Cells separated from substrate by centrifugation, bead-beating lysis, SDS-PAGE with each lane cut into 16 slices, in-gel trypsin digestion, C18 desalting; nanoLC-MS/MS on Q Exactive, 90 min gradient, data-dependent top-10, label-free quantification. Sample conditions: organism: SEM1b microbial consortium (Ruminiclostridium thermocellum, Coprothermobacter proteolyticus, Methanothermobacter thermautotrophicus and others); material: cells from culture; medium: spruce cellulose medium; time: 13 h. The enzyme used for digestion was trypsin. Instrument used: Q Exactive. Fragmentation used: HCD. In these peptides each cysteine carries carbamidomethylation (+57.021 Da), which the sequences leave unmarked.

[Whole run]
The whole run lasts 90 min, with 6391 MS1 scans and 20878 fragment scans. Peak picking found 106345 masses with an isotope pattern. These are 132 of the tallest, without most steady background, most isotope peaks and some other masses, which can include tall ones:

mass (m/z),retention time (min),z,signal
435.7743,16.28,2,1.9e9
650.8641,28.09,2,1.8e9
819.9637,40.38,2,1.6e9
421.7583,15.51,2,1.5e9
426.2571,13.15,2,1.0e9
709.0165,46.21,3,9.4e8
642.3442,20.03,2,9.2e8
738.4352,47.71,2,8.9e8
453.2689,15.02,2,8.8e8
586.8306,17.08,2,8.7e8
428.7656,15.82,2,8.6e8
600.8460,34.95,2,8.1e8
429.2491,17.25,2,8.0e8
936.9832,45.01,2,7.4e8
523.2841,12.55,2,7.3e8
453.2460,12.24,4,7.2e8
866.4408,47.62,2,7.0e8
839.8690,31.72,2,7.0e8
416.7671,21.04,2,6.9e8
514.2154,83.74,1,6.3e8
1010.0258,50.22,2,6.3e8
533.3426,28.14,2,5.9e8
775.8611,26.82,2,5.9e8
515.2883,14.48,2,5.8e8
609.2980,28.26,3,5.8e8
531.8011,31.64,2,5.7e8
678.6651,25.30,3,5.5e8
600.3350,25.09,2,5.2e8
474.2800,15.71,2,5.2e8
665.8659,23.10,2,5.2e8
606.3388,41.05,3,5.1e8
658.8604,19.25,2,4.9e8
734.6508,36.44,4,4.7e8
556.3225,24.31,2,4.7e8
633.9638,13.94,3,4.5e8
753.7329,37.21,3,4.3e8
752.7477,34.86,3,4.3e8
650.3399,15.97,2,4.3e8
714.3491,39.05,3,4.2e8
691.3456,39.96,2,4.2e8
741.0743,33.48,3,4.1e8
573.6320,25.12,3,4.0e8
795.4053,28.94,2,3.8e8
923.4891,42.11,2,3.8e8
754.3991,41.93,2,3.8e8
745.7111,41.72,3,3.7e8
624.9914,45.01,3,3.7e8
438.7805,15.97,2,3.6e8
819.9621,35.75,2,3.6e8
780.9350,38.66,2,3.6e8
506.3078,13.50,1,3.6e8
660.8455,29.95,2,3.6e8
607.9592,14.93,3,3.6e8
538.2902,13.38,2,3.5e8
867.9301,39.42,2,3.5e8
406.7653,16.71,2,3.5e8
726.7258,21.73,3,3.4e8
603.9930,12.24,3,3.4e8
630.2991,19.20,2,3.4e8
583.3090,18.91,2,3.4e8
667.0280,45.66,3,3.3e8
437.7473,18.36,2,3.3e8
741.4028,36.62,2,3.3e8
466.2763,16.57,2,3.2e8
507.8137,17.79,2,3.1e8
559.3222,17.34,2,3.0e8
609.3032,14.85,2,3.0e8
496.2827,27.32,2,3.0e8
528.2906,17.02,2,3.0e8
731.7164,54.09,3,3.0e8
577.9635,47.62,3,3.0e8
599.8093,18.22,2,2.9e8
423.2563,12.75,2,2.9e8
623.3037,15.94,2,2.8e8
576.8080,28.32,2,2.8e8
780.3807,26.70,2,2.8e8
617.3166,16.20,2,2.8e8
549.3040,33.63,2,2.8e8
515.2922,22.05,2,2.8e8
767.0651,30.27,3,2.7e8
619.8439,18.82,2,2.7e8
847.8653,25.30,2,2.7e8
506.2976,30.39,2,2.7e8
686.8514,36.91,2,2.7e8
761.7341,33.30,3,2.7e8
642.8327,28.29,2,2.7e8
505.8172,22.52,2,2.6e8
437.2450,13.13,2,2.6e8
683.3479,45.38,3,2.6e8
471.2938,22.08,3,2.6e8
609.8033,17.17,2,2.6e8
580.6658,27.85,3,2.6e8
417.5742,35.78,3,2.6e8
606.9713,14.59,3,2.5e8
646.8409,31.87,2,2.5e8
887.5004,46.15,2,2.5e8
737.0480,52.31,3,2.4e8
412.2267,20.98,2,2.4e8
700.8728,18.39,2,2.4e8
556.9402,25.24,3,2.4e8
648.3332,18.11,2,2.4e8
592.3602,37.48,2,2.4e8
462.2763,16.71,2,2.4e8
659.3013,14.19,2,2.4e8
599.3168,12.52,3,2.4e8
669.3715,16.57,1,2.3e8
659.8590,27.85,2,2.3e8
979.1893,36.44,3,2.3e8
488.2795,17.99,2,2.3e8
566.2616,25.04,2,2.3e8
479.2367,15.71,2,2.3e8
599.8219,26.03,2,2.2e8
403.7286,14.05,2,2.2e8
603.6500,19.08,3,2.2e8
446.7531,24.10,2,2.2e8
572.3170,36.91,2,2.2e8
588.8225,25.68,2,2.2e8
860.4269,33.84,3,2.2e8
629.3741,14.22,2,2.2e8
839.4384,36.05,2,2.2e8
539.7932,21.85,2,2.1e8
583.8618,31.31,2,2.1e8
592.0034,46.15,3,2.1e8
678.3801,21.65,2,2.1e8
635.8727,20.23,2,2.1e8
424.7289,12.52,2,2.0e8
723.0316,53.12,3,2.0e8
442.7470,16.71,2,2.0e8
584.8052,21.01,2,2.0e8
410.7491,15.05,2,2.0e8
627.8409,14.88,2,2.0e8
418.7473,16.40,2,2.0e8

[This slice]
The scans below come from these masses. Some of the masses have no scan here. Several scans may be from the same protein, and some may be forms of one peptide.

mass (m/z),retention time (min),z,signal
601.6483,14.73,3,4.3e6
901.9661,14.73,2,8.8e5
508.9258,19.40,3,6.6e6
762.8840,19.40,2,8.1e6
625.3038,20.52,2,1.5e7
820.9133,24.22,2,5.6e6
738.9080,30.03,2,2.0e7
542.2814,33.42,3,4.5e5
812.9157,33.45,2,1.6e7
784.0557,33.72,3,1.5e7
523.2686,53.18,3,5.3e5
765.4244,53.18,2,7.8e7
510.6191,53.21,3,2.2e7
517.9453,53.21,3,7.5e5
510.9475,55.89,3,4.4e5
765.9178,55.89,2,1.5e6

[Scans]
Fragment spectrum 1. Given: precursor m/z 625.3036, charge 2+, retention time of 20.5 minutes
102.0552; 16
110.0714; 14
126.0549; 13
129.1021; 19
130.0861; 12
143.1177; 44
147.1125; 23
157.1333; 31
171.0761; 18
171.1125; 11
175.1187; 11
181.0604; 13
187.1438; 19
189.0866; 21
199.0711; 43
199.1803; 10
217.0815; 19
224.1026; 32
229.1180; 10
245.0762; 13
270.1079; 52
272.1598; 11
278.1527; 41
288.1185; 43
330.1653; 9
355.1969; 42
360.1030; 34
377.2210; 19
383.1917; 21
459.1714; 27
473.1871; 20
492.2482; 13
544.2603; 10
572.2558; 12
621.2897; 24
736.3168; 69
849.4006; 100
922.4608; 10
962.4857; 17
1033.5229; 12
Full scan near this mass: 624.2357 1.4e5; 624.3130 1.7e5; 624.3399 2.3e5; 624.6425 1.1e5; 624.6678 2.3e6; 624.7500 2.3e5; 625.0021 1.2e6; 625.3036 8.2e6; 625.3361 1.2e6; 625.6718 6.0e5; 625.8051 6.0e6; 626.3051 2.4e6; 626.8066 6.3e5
Best candidate: ESAIIDEDVMK
Confidence: firm
Source protein: Acetate kinase (ackA, O52594, Acetivibrio thermocellus)
Annotated peaks: 102.0552: a(1) | 129.1021: y(1)-18 | 130.0861: y(1)-17 | 147.1125: y(1) | 189.0866: a(2) | 199.0711: b(2)-18 | 217.0815: b(2) | 229.1180: ID internal | 245.0762: DE internal | 270.1079: b(3)-18 | 272.1598: SAI internal | 278.1527: y(2) | 288.1185: b(3) | 360.1030: DED internal | 377.2210: y(3) | 383.1917: b(4)-18 | 459.1714: DEDV internal | 473.1871: IDED internal | 492.2482: y(4) | 621.2897: y(5) | 736.3168: y(6) | 849.4006: y(7) | 962.4857: y(8) | 1033.5229: y(9)

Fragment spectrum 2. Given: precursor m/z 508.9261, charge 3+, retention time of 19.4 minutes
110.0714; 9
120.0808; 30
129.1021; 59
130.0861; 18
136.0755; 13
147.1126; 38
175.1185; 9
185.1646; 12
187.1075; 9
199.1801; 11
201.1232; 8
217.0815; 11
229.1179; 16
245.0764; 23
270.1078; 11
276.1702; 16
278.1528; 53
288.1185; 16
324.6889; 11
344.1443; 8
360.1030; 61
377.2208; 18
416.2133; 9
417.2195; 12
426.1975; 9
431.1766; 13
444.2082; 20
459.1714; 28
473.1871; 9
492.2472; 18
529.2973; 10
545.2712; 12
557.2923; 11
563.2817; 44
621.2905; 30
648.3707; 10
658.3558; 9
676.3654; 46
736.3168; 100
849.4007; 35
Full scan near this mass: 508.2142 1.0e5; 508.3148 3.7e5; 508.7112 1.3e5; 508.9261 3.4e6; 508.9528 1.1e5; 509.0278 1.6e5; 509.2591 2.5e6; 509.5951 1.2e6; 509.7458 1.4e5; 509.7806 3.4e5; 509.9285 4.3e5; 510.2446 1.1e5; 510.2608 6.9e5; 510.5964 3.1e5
Against scan 1, the neutral mass is about 275.16 Da heavier. The peaks in common include scan 1's y(1), y(2), y(3), y(5), y(6) and y(7). Shifted by that mass: that scan's b(2) to 492.2472 (b(4) here), b(3) to 563.2817 (b(5) here).
Best candidate: FKESAIIDEDVMK
Confidence: firm
Source protein: Acetate kinase (ackA, O52594, Acetivibrio thermocellus)
Annotated peaks: 120.0808: imm. F | 129.1021: y(1)-18 | 130.0861: y(1)-17 | 147.1126: y(1) | 201.1232: ID-28 internal | 217.0815: ES internal | 229.1179: ID internal | 245.0764: DE internal | 270.1078: ESA-18 internal | 276.1702: b(2) | 278.1528: y(2) | 288.1185: ESA internal | 344.1443: EDV internal | 360.1030: DED internal | 377.2208: y(3) | 416.2133: KESA internal | 459.1714: DEDV internal | 473.1871: IDED internal | 492.2472: b(4) | 545.2712: b(5)-18 | 563.2817: b(5) | 621.2905: y(5) | 648.3707: a(6) | 658.3558: b(6)-18 | 676.3654: b(6) | 736.3168: y(6) | 849.4007: y(7)

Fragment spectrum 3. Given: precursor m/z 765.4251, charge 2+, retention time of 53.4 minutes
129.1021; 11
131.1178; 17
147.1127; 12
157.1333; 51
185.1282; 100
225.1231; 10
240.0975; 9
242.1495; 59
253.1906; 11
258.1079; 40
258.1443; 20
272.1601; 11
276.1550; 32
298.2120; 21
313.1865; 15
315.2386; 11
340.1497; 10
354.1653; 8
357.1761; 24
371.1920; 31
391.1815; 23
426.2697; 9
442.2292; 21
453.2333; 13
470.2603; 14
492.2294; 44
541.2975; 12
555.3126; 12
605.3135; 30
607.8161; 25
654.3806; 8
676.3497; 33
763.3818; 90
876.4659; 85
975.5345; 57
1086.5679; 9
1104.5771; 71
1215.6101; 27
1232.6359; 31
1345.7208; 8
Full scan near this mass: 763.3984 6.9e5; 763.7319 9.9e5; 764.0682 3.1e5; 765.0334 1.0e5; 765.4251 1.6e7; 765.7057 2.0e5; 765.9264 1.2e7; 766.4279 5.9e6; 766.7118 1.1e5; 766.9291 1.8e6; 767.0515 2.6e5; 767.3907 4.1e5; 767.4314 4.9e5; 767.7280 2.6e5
Best candidate: LAIQEVISALTDEK
Confidence: firm
Source protein: Acetate kinase (ackA, O52594, Acetivibrio thermocellus)
Annotated peaks: 129.1021: y(1)-18 | 147.1127: y(1) | 157.1333: a(2) | 185.1282: b(2) | 240.0975: QE-18 internal | 242.1495: IQ internal | 258.1079: QE internal | 258.1443: y(2)-18 | 272.1601: ISA internal | 276.1550: y(2) | 298.2120: b(3) | 313.1865: AIQ internal | 357.1761: QEV internal | 371.1920: IQE internal | 391.1815: y(3) | 426.2697: b(4) | 442.2292: AIQE internal | 470.2603: IQEV internal | 492.2294: y(4) | 555.3126: b(5) | 605.3135: y(5) | 607.8161: y(11)-18(2+) | 654.3806: b(6) | 676.3497: y(6) | 763.3818: y(7) | 876.4659: y(8) | 975.5345: y(9) | 1086.5679: y(10)-18 | 1104.5771: y(10) | 1215.6101: y(11)-17 | 1232.6359: y(11) | 1345.7208: y(12)

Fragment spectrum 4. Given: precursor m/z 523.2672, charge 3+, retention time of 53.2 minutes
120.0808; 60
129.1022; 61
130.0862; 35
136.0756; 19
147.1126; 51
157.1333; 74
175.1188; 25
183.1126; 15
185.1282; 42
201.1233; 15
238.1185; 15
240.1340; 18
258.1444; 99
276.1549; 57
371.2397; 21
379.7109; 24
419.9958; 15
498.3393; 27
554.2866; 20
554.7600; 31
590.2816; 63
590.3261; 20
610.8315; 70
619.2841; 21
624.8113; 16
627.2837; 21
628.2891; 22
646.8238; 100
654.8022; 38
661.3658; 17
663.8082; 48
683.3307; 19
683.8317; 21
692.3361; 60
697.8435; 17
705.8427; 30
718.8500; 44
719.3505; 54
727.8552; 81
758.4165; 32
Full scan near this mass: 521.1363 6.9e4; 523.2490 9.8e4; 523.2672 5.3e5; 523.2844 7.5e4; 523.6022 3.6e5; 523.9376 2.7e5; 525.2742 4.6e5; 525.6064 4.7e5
Best candidate: LAIQEVISALTDEK and a calcium ion in place of two protons (+37.947 Da), position not fixed by the fragments
Confidence: tentative
Source protein: Acetate kinase (ackA, O52594, Acetivibrio thermocellus), if the peptide is right
Annotated peaks: 129.1022: y(1)-18 | 130.0862: y(1)-17 | 147.1126: y(1) | 157.1333: a(2) | 183.1126: IS-18 internal | 185.1282: b(2) | 201.1233: IS internal | 258.1444: y(2)-18 | 276.1549: y(2) | 627.2837: y(11)-17(2+) | 683.3307: y(12)-18(2+) | 683.8317: y(12)-18(2+) M+1 | 718.8500: y(13)-18(2+) | 719.3505: y(13)-18(2+) M+1 | 727.8552: y(13)(2+)

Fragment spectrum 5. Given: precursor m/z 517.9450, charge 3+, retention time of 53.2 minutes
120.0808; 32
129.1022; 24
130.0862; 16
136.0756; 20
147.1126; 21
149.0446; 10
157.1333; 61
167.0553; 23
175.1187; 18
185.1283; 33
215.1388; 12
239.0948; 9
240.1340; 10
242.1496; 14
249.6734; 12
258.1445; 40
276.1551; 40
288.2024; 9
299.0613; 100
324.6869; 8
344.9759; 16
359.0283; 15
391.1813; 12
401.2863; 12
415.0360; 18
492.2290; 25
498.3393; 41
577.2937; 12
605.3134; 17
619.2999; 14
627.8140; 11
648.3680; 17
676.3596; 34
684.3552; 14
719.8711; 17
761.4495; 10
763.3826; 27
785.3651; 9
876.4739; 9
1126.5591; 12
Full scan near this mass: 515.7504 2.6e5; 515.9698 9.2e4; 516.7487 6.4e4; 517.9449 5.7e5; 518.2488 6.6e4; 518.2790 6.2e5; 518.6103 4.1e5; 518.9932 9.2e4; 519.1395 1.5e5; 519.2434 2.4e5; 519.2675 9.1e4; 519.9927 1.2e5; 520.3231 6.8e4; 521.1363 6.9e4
Compared with scan 3, the neutral mass is about 21.98 Da heavier. Recurring here: scan 3's b(2), y(1), y(2), y(3), y(4), y(5) and y(7). Moved by the same mass: that scan's b(5) to 577.2937, b(6) to 676.3596, y(10) to 1126.5591.
Best candidate: LAIQEVISALTDEK plus a sodium ion in place of a proton (+21.982 Da), site not determined
Confidence: good
Source protein: Acetate kinase (ackA, O52594, Acetivibrio thermocellus)
Annotated peaks: 129.1022: y(1)-18 | 130.0862: y(1)-17 | 147.1126: y(1) | 157.1333: a(2) | 185.1283: b(2) | 215.1388: LT internal | 242.1496: IQ internal | 258.1445: y(2)-18 | 276.1551: y(2) | 391.1813: y(3) | 492.2290: y(4) | 577.2937: b(5) | 605.3134: y(5) | 619.2999: y(11)-17(2+) | 627.8140: y(11)(2+) | 648.3680: a(6) | 676.3596: b(6) | 684.3552: y(12)(2+) | 719.8711: y(13)(2+) | 763.3826: y(7) | 876.4739: b(8) | 1126.5591: y(10)

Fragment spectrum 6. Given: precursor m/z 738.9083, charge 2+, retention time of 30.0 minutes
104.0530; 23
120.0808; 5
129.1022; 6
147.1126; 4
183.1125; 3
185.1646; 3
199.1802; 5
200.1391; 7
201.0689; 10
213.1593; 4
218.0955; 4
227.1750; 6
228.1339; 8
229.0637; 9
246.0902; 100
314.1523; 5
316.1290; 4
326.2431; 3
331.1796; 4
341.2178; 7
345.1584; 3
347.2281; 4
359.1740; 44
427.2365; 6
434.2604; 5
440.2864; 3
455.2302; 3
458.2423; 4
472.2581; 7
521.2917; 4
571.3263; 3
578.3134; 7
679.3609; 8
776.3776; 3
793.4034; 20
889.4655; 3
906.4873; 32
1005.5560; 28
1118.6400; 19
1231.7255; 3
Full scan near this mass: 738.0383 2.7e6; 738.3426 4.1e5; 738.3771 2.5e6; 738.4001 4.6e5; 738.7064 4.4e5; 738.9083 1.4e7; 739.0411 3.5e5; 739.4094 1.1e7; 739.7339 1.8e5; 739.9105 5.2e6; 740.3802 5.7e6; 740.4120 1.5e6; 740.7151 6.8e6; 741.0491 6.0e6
Best candidate: MNILVINTGSSSLK
Confidence: firm
Source protein: Acetate kinase (ackA, O52594, Acetivibrio thermocellus)
Annotated peaks: 104.0530: imm. M | 129.1022: y(1)-18 | 147.1126: y(1) | 185.1646: LV-28 internal | 199.1802: IL-28 internal | 200.1391: NI-28 internal | 213.1593: LV internal | 218.0955: a(2) | 227.1750: IL internal | 228.1339: NI internal | 229.0637: b(2)-17 | 246.0902: b(2) | 326.2431: ILV internal | 331.1796: a(3) | 341.2178: NIL internal | 347.2281: y(3) | 359.1740: b(3) | 434.2604: y(4) | 440.2864: NILV internal | 455.2302: b(4)-17 | 472.2581: b(4) | 521.2917: y(5) | 571.3263: b(5) | 578.3134: y(6) | 679.3609: y(7) | 776.3776: y(8)-17 | 793.4034: y(8) | 889.4655: y(9)-17 | 906.4873: y(9) | 1005.5560: y(10) | 1118.6400: y(11) | 1231.7255: y(12)

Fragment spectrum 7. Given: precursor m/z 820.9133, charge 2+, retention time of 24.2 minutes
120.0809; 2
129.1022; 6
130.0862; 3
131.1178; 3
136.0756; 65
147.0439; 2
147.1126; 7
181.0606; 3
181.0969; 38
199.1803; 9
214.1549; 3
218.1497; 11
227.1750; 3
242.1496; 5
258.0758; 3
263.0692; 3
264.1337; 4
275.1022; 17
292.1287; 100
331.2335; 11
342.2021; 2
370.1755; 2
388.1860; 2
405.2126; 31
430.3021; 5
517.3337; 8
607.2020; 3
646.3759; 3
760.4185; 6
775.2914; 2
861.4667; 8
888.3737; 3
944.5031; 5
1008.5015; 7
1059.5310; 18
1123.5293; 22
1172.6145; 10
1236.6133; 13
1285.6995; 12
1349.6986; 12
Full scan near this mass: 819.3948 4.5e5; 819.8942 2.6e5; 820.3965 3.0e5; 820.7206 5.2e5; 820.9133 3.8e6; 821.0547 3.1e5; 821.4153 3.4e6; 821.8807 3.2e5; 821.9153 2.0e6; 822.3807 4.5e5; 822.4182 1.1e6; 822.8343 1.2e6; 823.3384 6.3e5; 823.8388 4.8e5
Best candidate: YQLIDM(+15.99)TNESVLAK
Confidence: firm
Source protein: Acetate kinase (ackA, O52594, Acetivibrio thermocellus)
Annotated peaks: 129.1022: y(1)-18 | 130.0862: y(1)-17 | 136.0756: imm. Y | 147.1126: y(1) | 199.1803: LI-28 internal | 214.1549: QL-28 internal | 218.1497: y(2) | 227.1750: LI internal | 242.1496: QL internal | 263.0692: DM(+15.99) internal | 264.1337: a(2) | 275.1022: b(2)-17 | 292.1287: b(2) | 331.2335: y(3) | 342.2021: LID internal | 388.1860: b(3)-17 | 405.2126: b(3) | 430.3021: y(4) | 517.3337: y(5) | 646.3759: y(6) | 760.4185: y(7) | 861.4667: y(8) | 944.5031: y(9)-64 | 1008.5015: y(9) | 1059.5310: y(10)-64 | 1123.5293: y(10) | 1172.6145: y(11)-64 | 1236.6133: y(11) | 1285.6995: y(12)-64 | 1349.6986: y(12)

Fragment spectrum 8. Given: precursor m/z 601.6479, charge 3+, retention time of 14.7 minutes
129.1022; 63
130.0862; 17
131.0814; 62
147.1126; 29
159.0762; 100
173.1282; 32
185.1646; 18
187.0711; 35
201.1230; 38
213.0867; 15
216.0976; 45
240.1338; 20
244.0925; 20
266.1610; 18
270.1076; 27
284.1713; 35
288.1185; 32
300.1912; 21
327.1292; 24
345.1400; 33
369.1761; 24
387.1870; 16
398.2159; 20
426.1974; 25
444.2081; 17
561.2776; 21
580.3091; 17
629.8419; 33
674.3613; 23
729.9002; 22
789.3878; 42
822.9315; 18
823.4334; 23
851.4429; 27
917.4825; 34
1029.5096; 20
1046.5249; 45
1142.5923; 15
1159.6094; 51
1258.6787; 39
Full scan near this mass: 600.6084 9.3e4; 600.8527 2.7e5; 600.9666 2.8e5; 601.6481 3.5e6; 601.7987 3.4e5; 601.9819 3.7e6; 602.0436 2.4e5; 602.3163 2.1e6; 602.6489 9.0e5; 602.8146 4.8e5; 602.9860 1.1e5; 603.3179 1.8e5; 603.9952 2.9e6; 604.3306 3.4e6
Best candidate: TGGETVVIEKDLYNHK
Confidence: firm
Source protein: Acetate kinase (ackA, O52594, Acetivibrio thermocellus)
Annotated peaks: 129.1022: y(1)-18 | 130.0862: y(1)-17 | 131.0814: a(2) | 147.1126: y(1) | 159.0762: b(2) | 173.1282: TV-28 internal | 187.0711: GE internal | 201.1230: TV internal | 216.0976: b(3) | 244.0925: GGE internal | 266.1610: y(2)-18 | 270.1076: GET-18 internal | 284.1713: y(2) | 288.1185: GET internal | 300.1912: TVV internal | 327.1292: b(4)-18 | 345.1400: b(4) | 387.1870: GETV internal | 398.2159: y(3) | 561.2776: y(4) | 580.3091: y(9)(2+) | 629.8419: y(10)(2+) | 674.3613: y(5) | 729.9002: y(12)(2+) | 789.3878: y(6) | 822.9315: y(14)(2+) | 823.4334: y(14)(2+) M+1 | 851.4429: y(15)(2+) | 917.4825: y(7) | 1046.5249: y(8) | 1142.5923: y(9)-17 | 1159.6094: y(9) | 1258.6787: y(10)

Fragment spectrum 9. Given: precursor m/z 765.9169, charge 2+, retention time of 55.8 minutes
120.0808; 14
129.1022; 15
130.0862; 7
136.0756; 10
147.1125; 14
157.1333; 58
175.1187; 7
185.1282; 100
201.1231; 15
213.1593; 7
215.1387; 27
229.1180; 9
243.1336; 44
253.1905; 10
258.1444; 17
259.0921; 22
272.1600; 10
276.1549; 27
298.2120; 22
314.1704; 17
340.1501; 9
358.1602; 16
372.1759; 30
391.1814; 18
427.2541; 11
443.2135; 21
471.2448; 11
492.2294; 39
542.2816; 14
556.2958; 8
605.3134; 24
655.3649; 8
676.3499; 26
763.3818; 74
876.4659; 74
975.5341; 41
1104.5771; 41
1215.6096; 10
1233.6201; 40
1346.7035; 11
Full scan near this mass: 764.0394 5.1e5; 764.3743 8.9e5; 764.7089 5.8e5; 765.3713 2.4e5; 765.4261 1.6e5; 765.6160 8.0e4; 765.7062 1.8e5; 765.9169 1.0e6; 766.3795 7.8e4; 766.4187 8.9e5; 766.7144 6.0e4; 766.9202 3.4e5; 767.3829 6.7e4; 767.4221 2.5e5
Compared with scan 3, the neutral mass is about 0.98 Da heavier. The peaks in common include that scan's y(3), y(4), y(5), y(6), y(7), y(8), y(9) and y(10). Shifted by that mass: that scan's b(4) to 427.2541, b(5) to 556.2958, b(6) to 655.3649, y(11) to 1233.6201, y(12) to 1346.7035.
Best candidate: LAIQ(+0.98)EVISALTDEK
Confidence: firm
Source protein: Acetate kinase (ackA, O52594, Acetivibrio thermocellus)
Annotated peaks: 129.1022: y(1)-18 | 130.0862: y(1)-17 | 147.1125: y(1) | 157.1333: a(2) | 185.1282: b(2) | 201.1231: IS internal | 213.1593: VI internal | 215.1387: LT internal | 229.1180: EV internal | 243.1336: IQ(+0.98) internal | 258.1444: y(2)-18 | 259.0921: Q(+0.98)E internal | 272.1600: ISA internal | 276.1549: y(2) | 298.2120: b(3) | 314.1704: AIQ(+0.98) internal | 340.1501: Q(+0.98)EV-18 internal | 358.1602: Q(+0.98)EV internal | 372.1759: IQ(+0.98)E internal | 391.1814: y(3) | 427.2541: b(4) | 443.2135: AIQ(+0.98)E internal | 471.2448: IQ(+0.98)EV internal | 492.2294: y(4) | 556.2958: b(5) | 605.3134: y(5) | 655.3649: b(6) | 676.3499: y(6) | 763.3818: y(7) | 876.4659: y(8) | 975.5341: y(9) | 1104.5771: y(10) | 1215.6096: y(11)-18 | 1233.6201: y(11) | 1346.7035: y(12)

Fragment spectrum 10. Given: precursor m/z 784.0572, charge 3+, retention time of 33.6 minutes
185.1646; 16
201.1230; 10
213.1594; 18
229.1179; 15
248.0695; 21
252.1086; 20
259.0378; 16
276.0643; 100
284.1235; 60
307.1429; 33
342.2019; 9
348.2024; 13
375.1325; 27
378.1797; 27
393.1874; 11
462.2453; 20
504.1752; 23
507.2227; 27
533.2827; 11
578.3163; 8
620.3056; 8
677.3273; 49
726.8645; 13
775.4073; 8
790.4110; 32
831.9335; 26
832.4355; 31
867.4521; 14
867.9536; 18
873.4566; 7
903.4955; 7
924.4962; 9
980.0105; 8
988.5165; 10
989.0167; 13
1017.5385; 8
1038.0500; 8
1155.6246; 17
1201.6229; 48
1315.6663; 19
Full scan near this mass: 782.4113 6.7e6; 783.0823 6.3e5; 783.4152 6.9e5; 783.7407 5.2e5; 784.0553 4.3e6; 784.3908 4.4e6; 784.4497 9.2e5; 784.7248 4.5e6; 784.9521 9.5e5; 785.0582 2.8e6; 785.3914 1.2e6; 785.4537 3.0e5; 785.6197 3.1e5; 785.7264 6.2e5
Best candidate: DCVELAPLHNPSNIIGIEACK
Confidence: firm
Source protein: Acetate kinase (ackA, O52594, Acetivibrio thermocellus)
Annotated peaks: 201.1230: VE-28 internal | 229.1179: VE internal | 248.0695: a(2) | 252.1086: HN internal | 276.0643: b(2) | 307.1429: y(2) | 342.2019: VEL internal | 348.2024: PLH internal | 375.1325: b(3) | 378.1797: y(3) | 462.2453: PLHN internal | 504.1752: b(4) | 507.2227: y(4) | 620.3056: y(5) | 677.3273: y(6) | 726.8645: y(13)(2+) | 790.4110: y(7) | 831.9335: y(15)(2+) | 832.4355: y(15)(2+) M+1 | 867.4521: y(16)(2+) | 867.9536: y(16)(2+) M+1 | 903.4955: y(8) | 980.0105: y(18)-17(2+) | 988.5165: y(18)(2+) | 989.0167: y(18)(2+) M+1 | 1017.5385: y(9) | 1038.0500: y(19)(2+) | 1201.6229: y(11) | 1315.6663: y(12)

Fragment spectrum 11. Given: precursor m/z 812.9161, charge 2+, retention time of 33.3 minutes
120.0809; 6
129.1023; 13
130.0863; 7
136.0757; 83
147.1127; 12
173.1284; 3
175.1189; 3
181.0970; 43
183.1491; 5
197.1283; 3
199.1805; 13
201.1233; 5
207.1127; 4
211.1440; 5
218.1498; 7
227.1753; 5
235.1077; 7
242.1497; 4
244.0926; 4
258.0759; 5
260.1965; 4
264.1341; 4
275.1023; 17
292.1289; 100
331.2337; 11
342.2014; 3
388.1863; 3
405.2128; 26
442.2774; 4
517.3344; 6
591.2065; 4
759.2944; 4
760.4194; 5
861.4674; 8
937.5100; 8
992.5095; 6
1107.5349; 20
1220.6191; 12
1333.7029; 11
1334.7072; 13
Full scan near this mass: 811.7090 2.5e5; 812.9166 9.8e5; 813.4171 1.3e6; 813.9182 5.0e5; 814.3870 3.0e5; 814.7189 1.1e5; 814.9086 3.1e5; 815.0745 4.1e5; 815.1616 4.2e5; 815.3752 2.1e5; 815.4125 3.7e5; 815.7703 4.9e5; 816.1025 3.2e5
Against scan 7, this peptide measures about 15.99 Da lighter. The peaks in common include that scan's b(2), b(3), y(1), y(2), y(3), y(5), y(7) and y(8). Moved by the same mass: that scan's y(9) to 992.5095, y(10) to 1107.5349, y(11) to 1220.6191, y(12) to 1333.7029.
Best candidate: YQLIDMTNESVLAK
Confidence: firm
Source protein: Acetate kinase (ackA, O52594, Acetivibrio thermocellus)
Annotated peaks: 129.1023: y(1)-18 | 130.0863: y(1)-17 | 136.0757: imm. Y | 147.1127: y(1) | 199.1805: LI-28 internal | 201.1233: y(2)-17 | 218.1498: y(2) | 227.1753: LI internal | 242.1497: QL internal | 244.0926: NE internal | 264.1341: a(2) | 275.1023: b(2)-17 | 292.1289: b(2) | 331.2337: y(3) | 342.2014: LID internal | 388.1863: b(3)-17 | 405.2128: b(3) | 517.3344: y(5) | 760.4194: y(7) | 861.4674: y(8) | 992.5095: y(9) | 1107.5349: y(10) | 1220.6191: y(11) | 1333.7029: y(12) | 1334.7072: y(12) M+1

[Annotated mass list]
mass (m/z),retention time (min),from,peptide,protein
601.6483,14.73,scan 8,TGGETVVIEKDLYNHK,ackA
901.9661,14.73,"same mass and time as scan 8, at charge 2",TGGETVVIEKDLYNHK,ackA
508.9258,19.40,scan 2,FKESAIIDEDVMK,ackA
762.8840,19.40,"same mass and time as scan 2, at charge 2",FKESAIIDEDVMK,ackA
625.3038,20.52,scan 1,ESAIIDEDVMK,ackA
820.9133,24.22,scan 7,YQLIDM(+15.99)TNESVLAK,ackA
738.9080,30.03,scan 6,MNILVINTGSSSLK,ackA
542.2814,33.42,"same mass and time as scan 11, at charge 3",YQLIDMTNESVLAK,ackA
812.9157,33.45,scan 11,YQLIDMTNESVLAK,ackA
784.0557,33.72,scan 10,DCVELAPLHNPSNIIGIEACK,ackA
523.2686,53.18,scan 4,"LAIQEVISALTDEK and a calcium ion in place of two protons (+37.947 Da), position not fixed by the fragments (only a guess)","ackA, if the peptide is right"
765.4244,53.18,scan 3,LAIQEVISALTDEK,ackA
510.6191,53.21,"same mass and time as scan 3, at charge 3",LAIQEVISALTDEK,ackA
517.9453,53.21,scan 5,LAIQEVISALTDEK with a sodium ion in place of a proton (+21.982 Da) (unlocalised),ackA
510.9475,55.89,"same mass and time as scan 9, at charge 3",LAIQ(+0.98)EVISALTDEK,ackA
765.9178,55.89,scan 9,LAIQ(+0.98)EVISALTDEK,ackA

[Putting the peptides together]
- Scans 1, 2, 3, 5, 6, 7, 8, 9, 10 and 11: 7 peptides of Acetate kinase (ackA, O52594, Acetivibrio thermocellus). These scans cover residues 1-28, 46-75, 99-111 and 115-135 of its 399 residues. Scan 4 may belong here too.